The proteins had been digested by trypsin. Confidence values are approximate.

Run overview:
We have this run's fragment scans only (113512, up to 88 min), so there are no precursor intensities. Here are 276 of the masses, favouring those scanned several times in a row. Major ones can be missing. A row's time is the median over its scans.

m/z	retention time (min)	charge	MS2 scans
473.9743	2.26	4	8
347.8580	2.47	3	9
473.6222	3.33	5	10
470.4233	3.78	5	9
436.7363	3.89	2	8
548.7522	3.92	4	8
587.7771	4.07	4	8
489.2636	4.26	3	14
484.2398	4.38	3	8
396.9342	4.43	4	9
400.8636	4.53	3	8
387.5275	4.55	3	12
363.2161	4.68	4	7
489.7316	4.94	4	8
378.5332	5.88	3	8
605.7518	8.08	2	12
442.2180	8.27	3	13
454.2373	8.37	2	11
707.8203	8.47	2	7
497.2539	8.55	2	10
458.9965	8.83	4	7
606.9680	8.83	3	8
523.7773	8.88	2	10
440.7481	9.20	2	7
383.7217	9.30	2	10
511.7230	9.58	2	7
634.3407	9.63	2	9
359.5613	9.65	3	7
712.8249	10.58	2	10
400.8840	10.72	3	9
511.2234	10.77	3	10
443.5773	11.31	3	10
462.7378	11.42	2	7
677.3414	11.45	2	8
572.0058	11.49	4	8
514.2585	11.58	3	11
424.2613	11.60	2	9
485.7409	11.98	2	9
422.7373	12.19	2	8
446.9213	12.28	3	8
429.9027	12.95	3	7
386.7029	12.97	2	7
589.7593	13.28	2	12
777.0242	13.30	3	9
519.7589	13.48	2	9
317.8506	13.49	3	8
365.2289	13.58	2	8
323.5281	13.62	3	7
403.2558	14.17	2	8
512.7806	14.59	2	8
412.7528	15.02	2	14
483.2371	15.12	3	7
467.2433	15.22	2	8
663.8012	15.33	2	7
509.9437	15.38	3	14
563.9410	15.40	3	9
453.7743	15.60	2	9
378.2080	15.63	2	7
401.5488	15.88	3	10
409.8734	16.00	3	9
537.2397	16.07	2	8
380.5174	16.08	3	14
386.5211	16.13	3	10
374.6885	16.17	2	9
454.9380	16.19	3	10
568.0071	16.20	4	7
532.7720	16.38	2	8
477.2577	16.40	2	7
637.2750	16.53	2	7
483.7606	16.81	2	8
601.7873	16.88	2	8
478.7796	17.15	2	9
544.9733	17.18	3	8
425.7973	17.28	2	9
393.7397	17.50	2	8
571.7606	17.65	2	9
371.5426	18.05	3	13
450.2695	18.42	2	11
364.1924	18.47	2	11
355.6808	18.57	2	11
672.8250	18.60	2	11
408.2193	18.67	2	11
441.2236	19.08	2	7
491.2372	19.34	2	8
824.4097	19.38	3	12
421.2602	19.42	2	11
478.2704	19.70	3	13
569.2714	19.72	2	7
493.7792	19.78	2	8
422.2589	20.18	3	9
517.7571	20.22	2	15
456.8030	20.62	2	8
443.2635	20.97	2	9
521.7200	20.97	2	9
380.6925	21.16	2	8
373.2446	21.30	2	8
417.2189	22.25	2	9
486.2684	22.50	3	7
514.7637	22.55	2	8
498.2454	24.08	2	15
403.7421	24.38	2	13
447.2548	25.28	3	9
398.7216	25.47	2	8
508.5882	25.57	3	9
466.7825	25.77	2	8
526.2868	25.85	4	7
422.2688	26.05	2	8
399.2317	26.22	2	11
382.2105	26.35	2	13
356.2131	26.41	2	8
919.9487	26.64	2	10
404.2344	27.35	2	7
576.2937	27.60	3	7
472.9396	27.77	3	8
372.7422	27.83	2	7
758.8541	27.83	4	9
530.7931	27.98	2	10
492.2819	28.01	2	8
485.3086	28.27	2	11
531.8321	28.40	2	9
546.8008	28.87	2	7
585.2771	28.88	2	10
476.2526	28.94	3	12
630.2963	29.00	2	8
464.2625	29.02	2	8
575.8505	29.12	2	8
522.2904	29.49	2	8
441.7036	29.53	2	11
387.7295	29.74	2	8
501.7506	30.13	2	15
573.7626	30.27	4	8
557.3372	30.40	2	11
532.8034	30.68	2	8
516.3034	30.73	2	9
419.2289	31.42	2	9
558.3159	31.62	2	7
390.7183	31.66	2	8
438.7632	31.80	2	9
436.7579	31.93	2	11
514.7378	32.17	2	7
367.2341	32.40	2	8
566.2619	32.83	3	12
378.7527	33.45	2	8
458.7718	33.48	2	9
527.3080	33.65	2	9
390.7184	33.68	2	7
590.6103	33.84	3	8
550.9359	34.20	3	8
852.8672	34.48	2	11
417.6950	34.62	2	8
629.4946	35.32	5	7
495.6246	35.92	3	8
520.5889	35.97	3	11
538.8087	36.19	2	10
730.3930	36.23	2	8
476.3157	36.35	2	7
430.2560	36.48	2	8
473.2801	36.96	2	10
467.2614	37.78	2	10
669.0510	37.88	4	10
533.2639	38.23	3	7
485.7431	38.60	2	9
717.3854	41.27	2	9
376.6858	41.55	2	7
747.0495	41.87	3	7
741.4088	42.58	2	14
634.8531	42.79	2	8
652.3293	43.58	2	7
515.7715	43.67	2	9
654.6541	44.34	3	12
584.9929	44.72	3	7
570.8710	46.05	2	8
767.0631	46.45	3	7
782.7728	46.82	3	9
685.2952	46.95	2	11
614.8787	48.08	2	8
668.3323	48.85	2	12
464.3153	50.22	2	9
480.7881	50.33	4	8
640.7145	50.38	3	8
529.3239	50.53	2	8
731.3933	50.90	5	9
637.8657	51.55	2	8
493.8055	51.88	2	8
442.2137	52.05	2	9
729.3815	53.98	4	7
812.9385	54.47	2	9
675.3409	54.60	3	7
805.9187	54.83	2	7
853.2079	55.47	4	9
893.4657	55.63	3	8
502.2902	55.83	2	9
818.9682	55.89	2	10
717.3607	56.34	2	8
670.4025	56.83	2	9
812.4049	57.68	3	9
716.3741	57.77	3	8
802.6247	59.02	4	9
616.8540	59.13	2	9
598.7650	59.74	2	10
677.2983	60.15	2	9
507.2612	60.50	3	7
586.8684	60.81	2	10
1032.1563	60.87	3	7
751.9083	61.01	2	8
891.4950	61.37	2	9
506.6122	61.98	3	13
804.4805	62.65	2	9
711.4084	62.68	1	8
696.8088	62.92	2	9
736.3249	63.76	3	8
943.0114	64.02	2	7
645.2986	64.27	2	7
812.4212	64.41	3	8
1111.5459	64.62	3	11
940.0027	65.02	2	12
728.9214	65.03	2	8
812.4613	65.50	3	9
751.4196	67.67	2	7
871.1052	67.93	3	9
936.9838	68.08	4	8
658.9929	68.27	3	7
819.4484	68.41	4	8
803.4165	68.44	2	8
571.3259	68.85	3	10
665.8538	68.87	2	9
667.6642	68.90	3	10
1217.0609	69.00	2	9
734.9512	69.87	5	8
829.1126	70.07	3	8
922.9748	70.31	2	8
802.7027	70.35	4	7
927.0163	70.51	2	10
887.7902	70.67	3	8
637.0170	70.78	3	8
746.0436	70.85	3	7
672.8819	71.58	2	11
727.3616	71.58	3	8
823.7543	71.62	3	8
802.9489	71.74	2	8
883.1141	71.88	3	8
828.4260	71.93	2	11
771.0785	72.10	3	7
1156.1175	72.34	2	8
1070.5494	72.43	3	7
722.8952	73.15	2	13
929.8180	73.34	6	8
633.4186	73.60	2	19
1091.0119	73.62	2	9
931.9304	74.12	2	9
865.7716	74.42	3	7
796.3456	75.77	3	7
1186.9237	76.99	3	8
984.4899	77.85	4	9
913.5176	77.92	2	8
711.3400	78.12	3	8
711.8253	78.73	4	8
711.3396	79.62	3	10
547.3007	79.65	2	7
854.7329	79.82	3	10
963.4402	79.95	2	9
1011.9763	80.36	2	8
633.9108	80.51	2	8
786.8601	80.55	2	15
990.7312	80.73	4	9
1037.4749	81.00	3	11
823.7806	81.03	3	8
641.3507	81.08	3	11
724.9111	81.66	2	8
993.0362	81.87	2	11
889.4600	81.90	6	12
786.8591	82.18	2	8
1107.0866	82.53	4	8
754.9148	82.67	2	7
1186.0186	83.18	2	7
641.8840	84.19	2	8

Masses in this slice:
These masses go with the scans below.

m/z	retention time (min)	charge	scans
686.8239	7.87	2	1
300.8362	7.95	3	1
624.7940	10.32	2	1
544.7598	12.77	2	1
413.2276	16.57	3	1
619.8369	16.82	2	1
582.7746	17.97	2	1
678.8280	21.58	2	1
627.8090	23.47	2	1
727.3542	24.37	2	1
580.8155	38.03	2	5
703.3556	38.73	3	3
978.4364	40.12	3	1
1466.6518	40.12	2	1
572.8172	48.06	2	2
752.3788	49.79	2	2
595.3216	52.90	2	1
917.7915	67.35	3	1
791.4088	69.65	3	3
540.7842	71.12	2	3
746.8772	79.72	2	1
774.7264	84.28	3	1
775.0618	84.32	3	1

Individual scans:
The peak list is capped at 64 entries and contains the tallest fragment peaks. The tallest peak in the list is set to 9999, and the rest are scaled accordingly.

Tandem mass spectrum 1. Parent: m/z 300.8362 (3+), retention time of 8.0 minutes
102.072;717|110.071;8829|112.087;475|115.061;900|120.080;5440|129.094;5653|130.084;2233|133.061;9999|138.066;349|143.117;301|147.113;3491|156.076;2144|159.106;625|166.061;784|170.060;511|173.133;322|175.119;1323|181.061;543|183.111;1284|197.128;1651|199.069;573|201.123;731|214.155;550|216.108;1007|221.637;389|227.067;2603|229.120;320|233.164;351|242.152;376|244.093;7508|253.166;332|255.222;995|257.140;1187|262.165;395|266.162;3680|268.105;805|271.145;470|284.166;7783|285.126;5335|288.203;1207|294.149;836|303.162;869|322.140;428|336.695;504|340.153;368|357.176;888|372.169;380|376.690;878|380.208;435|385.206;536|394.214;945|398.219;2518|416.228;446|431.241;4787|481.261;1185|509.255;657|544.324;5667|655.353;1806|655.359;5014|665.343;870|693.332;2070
Peak labels:
y1 +K	147.113
y3 +FH	431.241
y4 +I	544.324
y5^2 +Q	336.695
y6^2 +D	394.214
b2 +ID	229.120
b3 +Q	357.176
y1-NH3	130.084
y2-H2O	266.162
y5-NH3	655.359
y6-H2O^2	385.206
b3-NH3	340.153
a2	201.123
internal IFH	398.219
imm. H	110.071
imm. F	120.080
Sequence: IDQIFHK
Certainty: 99%

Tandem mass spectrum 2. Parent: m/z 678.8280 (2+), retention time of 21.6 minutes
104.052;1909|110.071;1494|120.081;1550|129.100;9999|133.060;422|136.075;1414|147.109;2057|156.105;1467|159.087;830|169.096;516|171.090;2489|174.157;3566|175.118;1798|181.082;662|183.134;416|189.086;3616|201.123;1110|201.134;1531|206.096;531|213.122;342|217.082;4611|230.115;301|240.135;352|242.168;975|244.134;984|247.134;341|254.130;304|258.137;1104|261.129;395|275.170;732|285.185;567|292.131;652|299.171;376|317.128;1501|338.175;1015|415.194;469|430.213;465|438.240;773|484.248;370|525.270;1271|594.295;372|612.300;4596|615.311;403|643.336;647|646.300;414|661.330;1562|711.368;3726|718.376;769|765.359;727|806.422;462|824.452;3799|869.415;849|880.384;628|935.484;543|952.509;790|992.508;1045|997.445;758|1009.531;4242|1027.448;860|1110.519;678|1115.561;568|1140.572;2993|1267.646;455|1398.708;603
Peak labels:
y2 +QK	275.170
y4 +SY	525.270
y5 +S	612.300
y6 +V	711.368
y7 +L	824.452
y8 +Q	952.509
y9 +G	1009.531
y10 +M	1140.572
b2 +SE	217.082
y5-H2O	594.295
y8-NH3	935.484
y9-NH3	992.508
a2	189.086
internal YQ	292.131
internal GQL	299.171
internal MGQ	317.128
internal MGQL	430.213
imm. M	104.052
imm. Y	136.075
Sequence: SEMGQLVSSYQK
Certainty: 99%

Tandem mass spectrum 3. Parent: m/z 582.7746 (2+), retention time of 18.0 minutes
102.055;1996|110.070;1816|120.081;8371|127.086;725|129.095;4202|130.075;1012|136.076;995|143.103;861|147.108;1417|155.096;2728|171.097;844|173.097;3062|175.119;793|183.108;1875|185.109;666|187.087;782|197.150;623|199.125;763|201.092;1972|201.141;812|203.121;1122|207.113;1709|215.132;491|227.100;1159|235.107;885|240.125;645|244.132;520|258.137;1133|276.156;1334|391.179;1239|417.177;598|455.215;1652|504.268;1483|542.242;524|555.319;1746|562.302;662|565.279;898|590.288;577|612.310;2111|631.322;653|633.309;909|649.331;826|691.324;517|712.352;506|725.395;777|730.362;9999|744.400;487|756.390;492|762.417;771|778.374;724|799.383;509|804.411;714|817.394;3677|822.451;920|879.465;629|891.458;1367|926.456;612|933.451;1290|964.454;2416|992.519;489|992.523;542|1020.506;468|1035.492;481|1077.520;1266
Peak labels:
y2 +EK	276.156
y3 +D	391.179
y4 +L	504.268
y5 +E	633.309
y6 +P	730.362
y7 +S	817.394
y8 +F	964.454
y9 +A	1035.492
y6-H2O	712.352
y7-H2O	799.383
b4-H2O	417.177
a1	102.055
internal PELD	455.215
imm. F	120.081
Sequence: EAFSPELDEK
Certainty: 99%

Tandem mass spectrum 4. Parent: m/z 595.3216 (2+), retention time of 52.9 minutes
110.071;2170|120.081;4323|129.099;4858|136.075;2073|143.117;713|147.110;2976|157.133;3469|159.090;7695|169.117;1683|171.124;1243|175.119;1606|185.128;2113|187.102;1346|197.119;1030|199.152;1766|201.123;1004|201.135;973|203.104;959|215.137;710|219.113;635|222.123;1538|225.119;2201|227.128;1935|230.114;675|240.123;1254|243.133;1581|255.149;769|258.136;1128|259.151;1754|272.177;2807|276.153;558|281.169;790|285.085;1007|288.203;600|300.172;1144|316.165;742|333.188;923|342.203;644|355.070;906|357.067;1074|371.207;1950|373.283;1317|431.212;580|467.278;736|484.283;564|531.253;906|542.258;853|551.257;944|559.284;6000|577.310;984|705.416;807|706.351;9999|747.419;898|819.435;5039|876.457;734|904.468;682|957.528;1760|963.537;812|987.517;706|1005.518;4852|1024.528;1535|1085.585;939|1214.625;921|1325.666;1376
Peak labels:
y1 +R	175.119
y3 +GT	333.188
y5 +PE	559.284
y6 +F	706.351
y7 +I	819.435
y8 +W	1005.518
b2 +AL	185.128
b3 +W	371.207
y3-NH3	316.165
y5-NH3	542.258
a2	157.133
internal LW-CO	272.177
internal LW	300.172
imm. F	120.081
imm. W	159.090
Sequence: ALWIFPEGTR
Certainty: 50%
Close rivals: AIWIFPEGTR (confidence 50%)
Mass alone cannot separate the I and L versions.

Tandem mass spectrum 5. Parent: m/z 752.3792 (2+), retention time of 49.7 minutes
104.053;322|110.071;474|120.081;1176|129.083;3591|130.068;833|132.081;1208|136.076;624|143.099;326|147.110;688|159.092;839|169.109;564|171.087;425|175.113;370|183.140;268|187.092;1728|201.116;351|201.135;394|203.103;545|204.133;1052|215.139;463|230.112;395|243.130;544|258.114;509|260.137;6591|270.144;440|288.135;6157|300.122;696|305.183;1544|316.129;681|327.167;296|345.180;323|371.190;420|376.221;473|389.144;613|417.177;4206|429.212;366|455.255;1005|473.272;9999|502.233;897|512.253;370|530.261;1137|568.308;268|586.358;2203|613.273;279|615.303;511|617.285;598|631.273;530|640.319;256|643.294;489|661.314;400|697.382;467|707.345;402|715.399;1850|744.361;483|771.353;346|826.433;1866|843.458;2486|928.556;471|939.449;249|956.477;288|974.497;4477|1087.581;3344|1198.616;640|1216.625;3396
Peak labels:
y2 +GK	204.133
y3 +T	305.183
y4 +A	376.221
y5 +P	473.272
y6 +L	586.358
y7 +E	715.399
y8 +Q	843.458
y9 +M	974.497
y10 +L	1087.581
y11 +E	1216.625
b2 +TW	288.135
b3 +E	417.177
b4 +L	530.261
y7-H2O	697.382
y8-NH3	826.433
y11-H2O	1198.616
b4-H2O	512.253
b5-H2O	643.294
b6-H2O	771.353
a2	260.137
internal ATG	230.112
internal PAT	270.144
internal WE	316.129
internal PATG	327.167
internal QEL	371.190
internal WEL	429.212
internal ELMQ	502.233
imm. M	104.053
imm. W	159.092
Sequence: TWELMQELPATGK
Certainty: 99%

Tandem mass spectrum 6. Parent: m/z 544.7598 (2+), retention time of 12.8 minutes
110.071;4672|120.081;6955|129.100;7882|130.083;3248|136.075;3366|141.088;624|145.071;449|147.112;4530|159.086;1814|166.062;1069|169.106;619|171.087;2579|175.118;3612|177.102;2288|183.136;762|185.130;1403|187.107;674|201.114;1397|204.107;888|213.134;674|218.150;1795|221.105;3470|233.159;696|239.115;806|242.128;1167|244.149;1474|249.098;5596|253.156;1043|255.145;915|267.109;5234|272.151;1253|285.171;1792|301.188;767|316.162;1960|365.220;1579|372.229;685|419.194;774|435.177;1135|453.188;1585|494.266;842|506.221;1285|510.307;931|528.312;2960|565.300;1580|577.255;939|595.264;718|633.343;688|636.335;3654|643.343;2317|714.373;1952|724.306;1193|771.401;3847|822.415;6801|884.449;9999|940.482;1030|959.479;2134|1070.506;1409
Peak labels:
y1 +K	147.112
y2 +A	218.150
y3 +F	365.220
y4 +E	494.266
y5 +A	565.300
y6 +A	636.335
y7 +W	822.415
y8 +H	959.479
b2 +EH	267.109
b3 +W	453.188
b5 +AA	595.264
b6 +E	724.306
b2-H2O	249.098
b3-H2O	435.177
b4-H2O	506.221
b5-H2O	577.255
a2	239.115
internal AAEF	419.194
imm. H	110.071
imm. F	120.081
Sequence: EHWAAEFAK
Certainty: 99%

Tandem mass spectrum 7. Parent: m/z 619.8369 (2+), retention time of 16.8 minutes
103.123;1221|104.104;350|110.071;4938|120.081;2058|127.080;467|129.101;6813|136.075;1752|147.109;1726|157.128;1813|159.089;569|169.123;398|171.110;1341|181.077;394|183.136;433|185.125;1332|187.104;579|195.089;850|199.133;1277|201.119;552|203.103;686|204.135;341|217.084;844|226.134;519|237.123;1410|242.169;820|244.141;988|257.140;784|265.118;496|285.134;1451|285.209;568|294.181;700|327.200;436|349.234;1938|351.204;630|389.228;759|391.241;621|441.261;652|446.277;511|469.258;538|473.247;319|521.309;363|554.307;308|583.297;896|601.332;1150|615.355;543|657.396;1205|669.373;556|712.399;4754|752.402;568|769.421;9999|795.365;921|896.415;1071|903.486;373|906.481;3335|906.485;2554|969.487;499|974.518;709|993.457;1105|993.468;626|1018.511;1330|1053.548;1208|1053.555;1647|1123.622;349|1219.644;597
Peak labels:
y6	712.399
y7 +G	769.421
y8 +H	906.481
y9 +F	1053.548
b4	469.258
a4	441.261
imm. H	110.071
imm. F	120.081
Sequence: AIFHGPPETLR with an M+1 precursor
Certainty: 99%

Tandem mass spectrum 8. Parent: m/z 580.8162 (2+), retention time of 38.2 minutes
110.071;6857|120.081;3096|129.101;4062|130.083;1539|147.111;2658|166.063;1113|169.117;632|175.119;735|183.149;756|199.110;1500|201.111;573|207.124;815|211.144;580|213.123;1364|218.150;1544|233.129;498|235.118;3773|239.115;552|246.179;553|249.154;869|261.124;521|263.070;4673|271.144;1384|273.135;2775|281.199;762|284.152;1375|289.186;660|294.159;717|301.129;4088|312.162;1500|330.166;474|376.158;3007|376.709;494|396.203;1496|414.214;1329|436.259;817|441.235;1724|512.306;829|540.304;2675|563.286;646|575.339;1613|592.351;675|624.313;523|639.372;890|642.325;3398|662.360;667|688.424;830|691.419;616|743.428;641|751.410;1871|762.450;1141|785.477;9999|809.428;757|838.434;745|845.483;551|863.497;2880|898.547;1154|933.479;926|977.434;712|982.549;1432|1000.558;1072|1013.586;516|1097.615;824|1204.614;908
Peak labels:
y1 +K	147.111
y2 +V	246.179
y5 +TEV	575.339
y6 +I	688.424
y7 +P	785.477
y8 +L	898.547
y9 +D	1013.586
b2 +M(+15.99)D	263.070
b3 +L	376.158
y1-H2O	129.101
internal TEV	330.166
internal PITE	441.235
internal PITEV	540.304
internal PITEVV	639.372
Sequence: M(+15.99)DLPITEVVK
Certainty: 99%

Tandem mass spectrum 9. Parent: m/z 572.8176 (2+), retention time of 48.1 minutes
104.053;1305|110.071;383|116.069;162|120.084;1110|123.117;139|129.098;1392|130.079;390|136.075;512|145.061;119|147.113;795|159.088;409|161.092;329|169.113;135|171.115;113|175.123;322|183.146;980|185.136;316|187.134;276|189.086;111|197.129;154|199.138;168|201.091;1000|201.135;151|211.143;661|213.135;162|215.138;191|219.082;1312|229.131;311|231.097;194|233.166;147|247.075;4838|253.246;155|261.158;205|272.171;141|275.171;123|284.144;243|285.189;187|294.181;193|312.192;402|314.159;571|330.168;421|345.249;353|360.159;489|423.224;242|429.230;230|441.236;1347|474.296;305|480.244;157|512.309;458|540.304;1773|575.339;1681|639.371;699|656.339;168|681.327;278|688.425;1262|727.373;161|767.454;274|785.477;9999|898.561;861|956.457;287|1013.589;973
Against scan 8, this peptide measures about 16.00 Da lighter. The peaks in common include scan 8's y1, y5, y6, y7, y8 and y9. Shifted by that mass: that scan's b2 to 247.075, b3 to 360.159.
Peak labels:
y1 +K	147.113
y3 +VV	345.249
y4 +E	474.296
y5 +T	575.339
y6 +I	688.425
y7 +P	785.477
y8 +L	898.561
y9 +D	1013.589
b2 +MD	247.075
b3 +L	360.159
a2	219.082
internal IT-H2O	197.129
internal LP	211.143
internal IT	215.138
internal TE	231.097
internal PIT-H2O	294.181
internal PIT	312.192
internal TEV	330.168
internal PITE	441.236
internal PITEV	540.304
internal PITEVV	639.371
imm. M	104.053
Sequence: MDLPITEVVK
Certainty: 99%

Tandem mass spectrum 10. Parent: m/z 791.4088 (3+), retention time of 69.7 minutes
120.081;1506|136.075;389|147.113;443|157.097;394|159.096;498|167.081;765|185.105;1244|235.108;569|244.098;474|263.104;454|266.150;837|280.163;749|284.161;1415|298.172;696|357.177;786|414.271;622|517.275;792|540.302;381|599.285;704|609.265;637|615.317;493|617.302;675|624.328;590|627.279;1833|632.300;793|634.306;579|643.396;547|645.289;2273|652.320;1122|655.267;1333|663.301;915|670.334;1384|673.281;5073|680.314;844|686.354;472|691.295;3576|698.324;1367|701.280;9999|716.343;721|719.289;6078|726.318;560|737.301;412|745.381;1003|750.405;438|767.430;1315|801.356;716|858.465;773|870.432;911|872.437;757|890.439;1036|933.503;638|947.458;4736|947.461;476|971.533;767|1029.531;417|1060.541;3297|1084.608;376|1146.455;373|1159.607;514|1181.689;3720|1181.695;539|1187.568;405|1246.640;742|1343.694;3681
Peak labels:
y1 +K	147.113
y8	890.439
y9 +G	947.458
y10 +I	1060.541
y11 +V	1159.607
y12 +S	1246.640
y13 +P	1343.694
b2 +FD	263.104
b9	1029.531
y12-NH3^2	615.317
a2	235.108
internal PSV-H2O	266.150
internal PSV	284.161
internal IEN	357.177
internal PSLIE	540.302
imm. F	120.081
imm. Y	136.075
Sequence: FDPSLIENLPSVIGGDYHSALK
Certainty: 90%

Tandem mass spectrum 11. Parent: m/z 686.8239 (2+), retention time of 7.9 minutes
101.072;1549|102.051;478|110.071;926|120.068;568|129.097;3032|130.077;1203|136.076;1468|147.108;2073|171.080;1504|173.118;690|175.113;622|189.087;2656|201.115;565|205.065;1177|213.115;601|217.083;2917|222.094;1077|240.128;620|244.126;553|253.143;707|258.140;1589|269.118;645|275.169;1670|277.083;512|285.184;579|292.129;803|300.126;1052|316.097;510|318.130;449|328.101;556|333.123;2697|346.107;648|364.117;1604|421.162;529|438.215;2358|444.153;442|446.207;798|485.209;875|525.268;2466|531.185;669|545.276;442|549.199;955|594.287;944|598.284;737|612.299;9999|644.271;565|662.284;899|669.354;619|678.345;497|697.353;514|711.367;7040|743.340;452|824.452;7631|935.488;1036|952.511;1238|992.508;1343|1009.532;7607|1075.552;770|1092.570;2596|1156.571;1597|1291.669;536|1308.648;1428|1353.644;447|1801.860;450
Compared with scan 2, the neutral mass is about 15.99 Da heavier. Shared peaks include that scan's b2, y2, y4, y5, y6, y7, y8 and y9. Moved by the same mass: that scan's y10 to 1156.571.
Peak labels:
y2 +QK	275.169
y4 +SY	525.268
y5 +S	612.299
y6 +V	711.367
y7 +L	824.452
y8 +Q	952.511
y9 +G	1009.532
y10 +M(+15.99)	1156.571
b2 +SE	217.083
b3 +M(+15.99)	364.117
b5 +GQ	549.199
b6 +L	662.284
y5-H2O	594.287
y8-NH3	935.488
y9-NH3	992.508
y10-CH4SO	1092.570
b3-H2O	346.107
b5-H2O	531.185
b6-CH4SO	598.284
b6-H2O	644.271
b7-CH4SO	697.353
b7-H2O	743.340
a2	189.087
internal M(+15.99)G	205.065
internal EM(+15.99)	277.083
internal YQ	292.129
internal M(+15.99)GQ	333.123
internal M(+15.99)GQL	446.207
imm. Q	101.072
imm. Y	136.076
Sequence: SEM(+15.99)GQLVSSYQK
Certainty: 99%

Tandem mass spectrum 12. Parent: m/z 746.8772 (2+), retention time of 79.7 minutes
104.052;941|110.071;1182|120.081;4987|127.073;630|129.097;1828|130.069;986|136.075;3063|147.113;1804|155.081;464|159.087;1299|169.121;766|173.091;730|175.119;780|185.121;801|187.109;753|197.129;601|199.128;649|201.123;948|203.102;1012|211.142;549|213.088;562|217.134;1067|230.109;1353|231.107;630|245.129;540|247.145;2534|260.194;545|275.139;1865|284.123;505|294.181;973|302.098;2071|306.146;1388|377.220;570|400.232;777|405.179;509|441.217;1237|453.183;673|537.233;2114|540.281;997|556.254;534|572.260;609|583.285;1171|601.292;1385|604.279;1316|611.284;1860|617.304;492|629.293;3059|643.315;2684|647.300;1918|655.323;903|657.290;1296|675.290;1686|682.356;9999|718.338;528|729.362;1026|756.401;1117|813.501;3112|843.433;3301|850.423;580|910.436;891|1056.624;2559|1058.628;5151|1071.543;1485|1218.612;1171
Peak labels:
y1 +R	175.119
y4 +PAG	400.232
y7 +GGE	643.315
y8 +I	756.401
y9 +S	843.433
y11 +DI	1071.543
y12 +F	1218.612
b2 +(+26.02)-TF	275.139
b4 +FD	537.233
y12-NH3^2	601.292
a2	247.145
internal GEP	284.123
imm. F	120.081
Sequence: (+26.02)-TFFDISIGGEPAGR
Certainty: 80%

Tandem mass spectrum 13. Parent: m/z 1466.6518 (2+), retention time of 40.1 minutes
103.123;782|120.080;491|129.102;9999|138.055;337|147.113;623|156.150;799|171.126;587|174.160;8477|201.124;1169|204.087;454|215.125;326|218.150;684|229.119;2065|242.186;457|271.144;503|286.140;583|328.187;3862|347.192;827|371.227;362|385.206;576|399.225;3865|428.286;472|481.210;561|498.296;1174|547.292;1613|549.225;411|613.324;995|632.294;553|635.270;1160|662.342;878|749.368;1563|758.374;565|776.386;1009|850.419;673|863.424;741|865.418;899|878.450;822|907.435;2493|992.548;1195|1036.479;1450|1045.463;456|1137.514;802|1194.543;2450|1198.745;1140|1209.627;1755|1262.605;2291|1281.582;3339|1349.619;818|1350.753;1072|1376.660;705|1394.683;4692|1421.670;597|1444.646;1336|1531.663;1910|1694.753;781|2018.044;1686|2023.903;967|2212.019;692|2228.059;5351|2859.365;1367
Peak labels:
y1 +K	147.113
y2 +A	218.150
y3 +E	347.192
y6 +DSI	662.342
y7 +S	749.368
y8 +T	850.419
y9 +G	907.435
y10 +E	1036.479
y11 +T	1137.514
y12 +G	1194.543
y13 +S	1281.582
y14 +Y	1444.646
y15 +S	1531.663
y16 +Y	1694.753
b2 +DL	229.119
b3 +V	328.187
b4 +A	399.225
b5 +V	498.296
b6 +D	613.324
b7 +Y	776.386
b8 +S	863.424
y1-H2O	129.102
b7-H2O	758.374
a2	201.124
a4	371.227
internal AVD	286.140
internal VAVD	385.206
Sequence: DLVAVDYSTGSEYSYSGTEGTSDSIEAK with an M+1 precursor
Certainty: 99%

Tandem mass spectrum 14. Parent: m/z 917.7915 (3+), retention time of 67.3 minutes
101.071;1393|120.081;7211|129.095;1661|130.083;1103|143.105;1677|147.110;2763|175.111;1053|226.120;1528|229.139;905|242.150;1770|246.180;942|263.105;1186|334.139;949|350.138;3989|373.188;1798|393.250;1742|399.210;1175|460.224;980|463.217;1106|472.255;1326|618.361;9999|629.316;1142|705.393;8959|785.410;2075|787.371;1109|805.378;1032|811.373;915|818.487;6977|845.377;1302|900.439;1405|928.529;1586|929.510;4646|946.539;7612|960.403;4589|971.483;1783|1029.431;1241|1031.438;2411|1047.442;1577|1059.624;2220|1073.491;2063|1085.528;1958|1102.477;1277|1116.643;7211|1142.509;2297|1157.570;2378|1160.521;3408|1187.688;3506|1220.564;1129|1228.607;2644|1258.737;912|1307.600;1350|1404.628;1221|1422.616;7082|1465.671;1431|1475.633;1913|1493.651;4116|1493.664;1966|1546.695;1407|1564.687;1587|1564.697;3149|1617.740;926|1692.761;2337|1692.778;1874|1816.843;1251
Peak labels:
y1 +K	147.110
y2 +V	246.180
y3 +F	393.250
y5 +PQ	618.361
y6 +S	705.393
y7 +L	818.487
y8 +Q	946.539
y9 +I	1059.624
y10 +G	1116.643
y11 +A	1187.688
y12 +A	1258.737
b3 +SDF	350.138
b4 +L	463.217
b9	960.403
b10 +S	1047.442
b11 +I	1160.521
b12 +F	1307.600
b13 +D	1422.616
b14 +A	1493.651
b15 +A	1564.687
b17 +AG	1692.761
y8-H2O	928.529
y8-NH3	929.510
b10-H2O	1029.431
b11-H2O	1142.509
b13-H2O	1404.628
b14-H2O	1475.633
b15-H2O	1546.695
b16-H2O	1617.740
internal PQ	226.120
internal IQ	242.150
internal FDA	334.139
internal PQF	373.188
internal PQFV	472.255
imm. Q	101.071
imm. F	120.081
Sequence: SDFLGDTHSSIFDAAAGIQLSPQFVK
Certainty: 99%

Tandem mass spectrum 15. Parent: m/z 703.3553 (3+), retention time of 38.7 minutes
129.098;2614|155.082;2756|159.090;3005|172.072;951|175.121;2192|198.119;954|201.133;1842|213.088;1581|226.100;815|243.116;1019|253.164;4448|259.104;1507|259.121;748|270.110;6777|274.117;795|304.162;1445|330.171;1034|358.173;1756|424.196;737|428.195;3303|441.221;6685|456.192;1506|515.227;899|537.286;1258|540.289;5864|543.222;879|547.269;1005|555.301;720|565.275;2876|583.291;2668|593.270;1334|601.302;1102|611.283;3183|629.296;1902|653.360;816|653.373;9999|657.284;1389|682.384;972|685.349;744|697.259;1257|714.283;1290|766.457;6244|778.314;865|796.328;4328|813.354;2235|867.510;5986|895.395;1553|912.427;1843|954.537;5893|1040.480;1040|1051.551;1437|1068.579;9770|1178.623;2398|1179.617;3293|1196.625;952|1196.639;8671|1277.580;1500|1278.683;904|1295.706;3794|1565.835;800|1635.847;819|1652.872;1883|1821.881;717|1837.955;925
Peak labels:
y1 +R	175.121
y2 +E	304.162
y3 +H	441.221
y4 +V	540.289
y5 +L	653.373
y6 +I	766.457
y7 +T	867.510
y8 +S	954.537
y9 +N	1068.579
y10 +Q	1196.639
y11 +V	1295.706
y14 +GNV	1565.835
y15 +S	1652.872
b2 +GP	155.082
b3 +D	270.110
b4 +W	456.192
b5 +S	543.222
b7 +GN	714.283
b8 +V	813.354
b9 +V	912.427
b10 +Q	1040.480
y3-NH3	424.196
y9-NH3	1051.551
y10-H2O	1178.623
y10-NH3	1179.617
y11-NH3	1278.683
y15-NH3	1635.847
b7-NH3	697.259
b8-NH3	796.328
b9-NH3	895.395
a4	428.195
a5	515.227
internal GN	172.072
internal PD	213.088
internal SGN	259.104
internal WS	274.117
internal SGNV	358.173
imm. W	159.090
Sequence: GPDWSGNVVQNSTILVHER
Certainty: 95%

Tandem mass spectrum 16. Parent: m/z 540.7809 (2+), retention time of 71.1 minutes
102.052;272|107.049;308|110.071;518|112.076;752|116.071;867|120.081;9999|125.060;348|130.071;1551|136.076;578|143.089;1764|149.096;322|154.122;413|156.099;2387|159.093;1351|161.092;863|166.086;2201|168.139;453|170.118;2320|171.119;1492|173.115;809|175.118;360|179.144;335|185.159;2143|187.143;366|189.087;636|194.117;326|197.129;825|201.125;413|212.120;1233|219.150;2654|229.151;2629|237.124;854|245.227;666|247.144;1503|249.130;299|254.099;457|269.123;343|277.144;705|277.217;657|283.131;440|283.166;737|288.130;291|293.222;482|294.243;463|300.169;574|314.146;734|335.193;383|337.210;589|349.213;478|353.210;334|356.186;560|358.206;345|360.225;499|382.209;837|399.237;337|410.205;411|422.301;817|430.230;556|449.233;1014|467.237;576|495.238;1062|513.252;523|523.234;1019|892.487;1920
Peak labels: none made
Sequence: unknown

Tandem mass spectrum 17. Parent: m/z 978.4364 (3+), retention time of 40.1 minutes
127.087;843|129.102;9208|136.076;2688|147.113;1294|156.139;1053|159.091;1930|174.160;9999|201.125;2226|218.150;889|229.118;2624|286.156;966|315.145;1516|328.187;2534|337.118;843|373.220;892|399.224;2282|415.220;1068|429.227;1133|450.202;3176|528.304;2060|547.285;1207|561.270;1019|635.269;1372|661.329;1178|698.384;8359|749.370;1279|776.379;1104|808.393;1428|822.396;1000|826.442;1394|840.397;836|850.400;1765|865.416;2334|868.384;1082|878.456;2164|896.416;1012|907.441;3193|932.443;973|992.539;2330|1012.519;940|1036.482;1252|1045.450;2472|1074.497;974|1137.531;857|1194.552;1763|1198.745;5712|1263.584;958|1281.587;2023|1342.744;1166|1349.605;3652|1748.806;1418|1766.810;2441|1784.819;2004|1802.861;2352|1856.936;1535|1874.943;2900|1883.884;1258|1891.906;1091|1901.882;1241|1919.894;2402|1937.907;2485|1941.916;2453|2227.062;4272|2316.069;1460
Peak labels:
y1 +K	147.113
y2 +A	218.150
y7	749.370
y9 +GT	907.441
y10 +E	1036.482
y11 +T	1137.531
y12 +G	1194.552
y13 +S	1281.587
b2 +DL	229.118
b3 +V	328.187
b4 +A	399.224
b7 +VDY	776.379
y1-H2O	129.102
y13-H2O	1263.584
a2	201.125
imm. Y	136.076
Sequence: DLVAVDYSTGSEYSYSGTEGTSDSIEAK with an M+2 precursor
Certainty: 90%

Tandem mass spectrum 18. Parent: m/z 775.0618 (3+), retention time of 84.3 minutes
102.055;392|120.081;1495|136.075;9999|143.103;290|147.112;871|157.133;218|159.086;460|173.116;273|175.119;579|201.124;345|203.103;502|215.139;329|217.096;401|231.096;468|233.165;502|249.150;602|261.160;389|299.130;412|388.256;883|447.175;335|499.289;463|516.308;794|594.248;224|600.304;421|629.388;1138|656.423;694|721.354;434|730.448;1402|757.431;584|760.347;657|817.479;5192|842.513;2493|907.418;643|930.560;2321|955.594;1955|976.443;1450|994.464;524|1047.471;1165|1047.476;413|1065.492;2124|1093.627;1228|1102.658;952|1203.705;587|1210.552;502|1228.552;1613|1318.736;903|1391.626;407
Peak labels:
y1 +K	147.112
y4 +GAI	388.256
y5 +Q	516.308
y6 +L	629.388
y7 +T	730.448
y8 +S	817.479
y9 +L	930.560
y10 +Y	1093.627
b6	721.354
b8 +GE	907.418
b9 +S	994.464
b10 +A	1065.492
b11 +Y	1228.552
b12 +Y	1391.626
y5-NH3	499.289
b9-H2O	976.443
b10-H2O	1047.476
b11-H2O	1210.552
internal LS	201.124
internal LT	215.139
internal FL-CO	233.165
internal FL	261.160
imm. E	102.055
imm. F	120.081
imm. Y	136.075
Sequence: FPDFLTGESAYYLSTLQGAIK with an M+2 precursor
Certainty: 99%

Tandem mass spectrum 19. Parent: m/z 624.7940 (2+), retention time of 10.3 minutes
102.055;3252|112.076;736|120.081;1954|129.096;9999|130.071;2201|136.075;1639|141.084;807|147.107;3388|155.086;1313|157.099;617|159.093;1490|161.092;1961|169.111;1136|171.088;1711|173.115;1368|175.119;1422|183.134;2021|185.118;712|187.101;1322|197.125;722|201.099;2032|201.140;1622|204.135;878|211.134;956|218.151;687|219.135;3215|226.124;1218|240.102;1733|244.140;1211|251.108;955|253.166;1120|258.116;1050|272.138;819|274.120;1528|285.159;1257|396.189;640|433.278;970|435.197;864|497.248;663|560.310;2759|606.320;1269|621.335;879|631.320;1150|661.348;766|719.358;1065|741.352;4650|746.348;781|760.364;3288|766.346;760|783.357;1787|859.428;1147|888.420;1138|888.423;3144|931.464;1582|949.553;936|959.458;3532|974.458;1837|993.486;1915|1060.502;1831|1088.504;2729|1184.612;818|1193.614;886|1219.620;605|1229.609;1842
Peak labels:
y2 +AA	161.092
b3 +DYR	435.197
b5 +PV	631.320
b6 +E	760.364
b7 +Q	888.420
b8 +A	959.458
b9 +E	1088.504
a8	931.464
a9	1060.502
imm. E	102.055
imm. Y	136.075
Sequence: DYRPVEQAEAA
Certainty: 99%

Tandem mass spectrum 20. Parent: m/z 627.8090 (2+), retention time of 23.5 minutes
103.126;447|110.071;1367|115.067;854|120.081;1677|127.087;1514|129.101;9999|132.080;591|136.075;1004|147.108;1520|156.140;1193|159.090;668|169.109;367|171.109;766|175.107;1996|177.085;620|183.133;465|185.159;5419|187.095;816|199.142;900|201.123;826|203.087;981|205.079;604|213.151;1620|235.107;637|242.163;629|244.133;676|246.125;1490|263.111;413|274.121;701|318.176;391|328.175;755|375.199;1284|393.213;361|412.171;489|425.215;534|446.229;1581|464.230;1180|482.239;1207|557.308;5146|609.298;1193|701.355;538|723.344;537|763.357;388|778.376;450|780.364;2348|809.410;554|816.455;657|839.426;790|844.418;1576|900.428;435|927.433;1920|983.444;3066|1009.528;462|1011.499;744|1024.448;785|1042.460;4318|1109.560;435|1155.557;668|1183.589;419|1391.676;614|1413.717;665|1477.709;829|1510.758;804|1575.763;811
Peak labels:
y3 +GNK	318.176
y4 +G	375.199
y6 +YA	609.298
y7 +N	723.344
y8 +G	780.364
y9 +F	927.433
y10 +D	1042.460
y11 +I	1155.557
y1-H2O	129.101
y2-NH3	244.133
y10-H2O	1024.448
imm. F	120.081
imm. Y	136.075
Sequence: VIDFGNYAGGNK
Certainty: 99%

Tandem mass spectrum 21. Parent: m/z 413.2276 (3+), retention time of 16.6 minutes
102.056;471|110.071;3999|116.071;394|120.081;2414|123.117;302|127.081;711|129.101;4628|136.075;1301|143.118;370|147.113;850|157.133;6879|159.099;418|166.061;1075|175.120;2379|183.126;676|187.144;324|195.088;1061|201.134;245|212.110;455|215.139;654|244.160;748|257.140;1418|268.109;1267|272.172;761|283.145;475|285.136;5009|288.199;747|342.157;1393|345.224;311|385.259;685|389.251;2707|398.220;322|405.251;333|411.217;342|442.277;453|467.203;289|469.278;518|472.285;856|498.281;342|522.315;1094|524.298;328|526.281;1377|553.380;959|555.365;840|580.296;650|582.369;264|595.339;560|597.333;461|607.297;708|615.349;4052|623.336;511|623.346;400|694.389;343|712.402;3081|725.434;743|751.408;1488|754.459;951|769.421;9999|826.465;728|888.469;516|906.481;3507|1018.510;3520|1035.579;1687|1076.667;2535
Peak labels:
y1 +R	175.120
y2 +L	288.199
y3 +T	389.251
y5 +PE	615.349
y6 +P	712.402
y7 +G	769.421
y8 +H	906.481
b5	526.281
b6 +P	623.336
y5-H2O	597.333
y6-H2O	694.389
y7-H2O	751.408
y8-H2O	888.469
a2	157.133
a5	498.281
a6	595.339
internal TL-CO	187.144
internal HG	195.088
internal TL	215.139
internal FH-CO	257.140
internal FH	285.136
internal FHG	342.157
internal IFH	398.220
imm. E	102.056
imm. H	110.071
imm. F	120.081
Sequence: AIFHGPPETLR
Certainty: 99%

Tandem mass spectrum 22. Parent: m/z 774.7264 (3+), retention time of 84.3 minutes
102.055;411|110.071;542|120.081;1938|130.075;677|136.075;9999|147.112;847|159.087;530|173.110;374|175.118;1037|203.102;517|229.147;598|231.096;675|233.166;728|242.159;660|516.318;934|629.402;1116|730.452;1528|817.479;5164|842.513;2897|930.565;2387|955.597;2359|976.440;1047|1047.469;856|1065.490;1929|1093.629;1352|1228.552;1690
Peak labels:
y1 +K	147.112
y5	516.318
y6 +L	629.402
y7 +T	730.452
y8 +S	817.479
y9 +L	930.565
y10 +Y	1093.629
b10	1065.490
b11 +Y	1228.552
b9-H2O	976.440
b10-H2O	1047.469
imm. E	102.055
imm. F	120.081
imm. Y	136.075
Sequence: FPDFLTGESAYYLSTLQGAIK with an M+1 precursor
Certainty: 90%

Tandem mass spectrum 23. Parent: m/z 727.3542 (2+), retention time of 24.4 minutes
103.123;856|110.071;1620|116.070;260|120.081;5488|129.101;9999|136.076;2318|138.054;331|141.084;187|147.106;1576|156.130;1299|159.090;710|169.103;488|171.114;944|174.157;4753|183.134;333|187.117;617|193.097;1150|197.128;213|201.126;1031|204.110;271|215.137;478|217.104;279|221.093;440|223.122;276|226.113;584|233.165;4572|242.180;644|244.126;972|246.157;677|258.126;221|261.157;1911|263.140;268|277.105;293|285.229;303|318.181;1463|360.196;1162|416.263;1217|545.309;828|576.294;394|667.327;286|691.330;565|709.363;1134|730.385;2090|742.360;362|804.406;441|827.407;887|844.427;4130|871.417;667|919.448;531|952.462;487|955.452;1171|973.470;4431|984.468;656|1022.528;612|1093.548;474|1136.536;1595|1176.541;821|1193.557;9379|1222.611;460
Peak labels:
y2 +AR	246.157
y4 +GI	416.263
y5 +E	545.309
y7 +GQ	730.385
y8 +N	844.427
y9 +E	973.470
y10 +Y	1136.536
y11 +G	1193.557
b2 +FL	261.157
b3 +G	318.181
y8-NH3	827.407
y9-H2O	955.452
y11-NH3	1176.541
a2	233.165
internal LG	171.114
internal GY-CO	193.097
internal GY	221.093
imm. F	120.081
imm. Y	136.076
Sequence: FLGYENGQEGIAR
Certainty: 99%

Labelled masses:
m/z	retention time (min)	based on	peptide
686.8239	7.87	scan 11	SEM(+15.99)GQLVSSYQK
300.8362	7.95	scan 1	IDQIFHK
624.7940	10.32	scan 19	DYRPVEQAEAA
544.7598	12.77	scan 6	EHWAAEFAK
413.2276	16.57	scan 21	AIFHGPPETLR
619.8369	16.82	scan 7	AIFHGPPETLR with an M+1 precursor
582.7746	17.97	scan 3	EAFSPELDEK
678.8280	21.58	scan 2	SEMGQLVSSYQK
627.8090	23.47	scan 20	VIDFGNYAGGNK
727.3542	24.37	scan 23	FLGYENGQEGIAR
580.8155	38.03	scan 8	M(+15.99)DLPITEVVK
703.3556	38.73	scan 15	GPDWSGNVVQNSTILVHER
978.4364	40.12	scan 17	DLVAVDYSTGSEYSYSGTEGTSDSIEAK with an M+2 precursor
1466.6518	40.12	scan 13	DLVAVDYSTGSEYSYSGTEGTSDSIEAK with an M+1 precursor
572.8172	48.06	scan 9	MDLPITEVVK
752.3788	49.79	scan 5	TWELMQELPATGK
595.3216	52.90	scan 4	ALWIFPEGTR (I or L uncertain)
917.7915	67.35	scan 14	SDFLGDTHSSIFDAAAGIQLSPQFVK
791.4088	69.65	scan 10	FDPSLIENLPSVIGGDYHSALK
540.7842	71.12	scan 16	unassigned
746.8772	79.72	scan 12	(+26.02)-TFFDISIGGEPAGR (uncertain)
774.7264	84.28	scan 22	FPDFLTGESAYYLSTLQGAIK with an M+1 precursor
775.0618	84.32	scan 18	FPDFLTGESAYYLSTLQGAIK with an M+2 precursor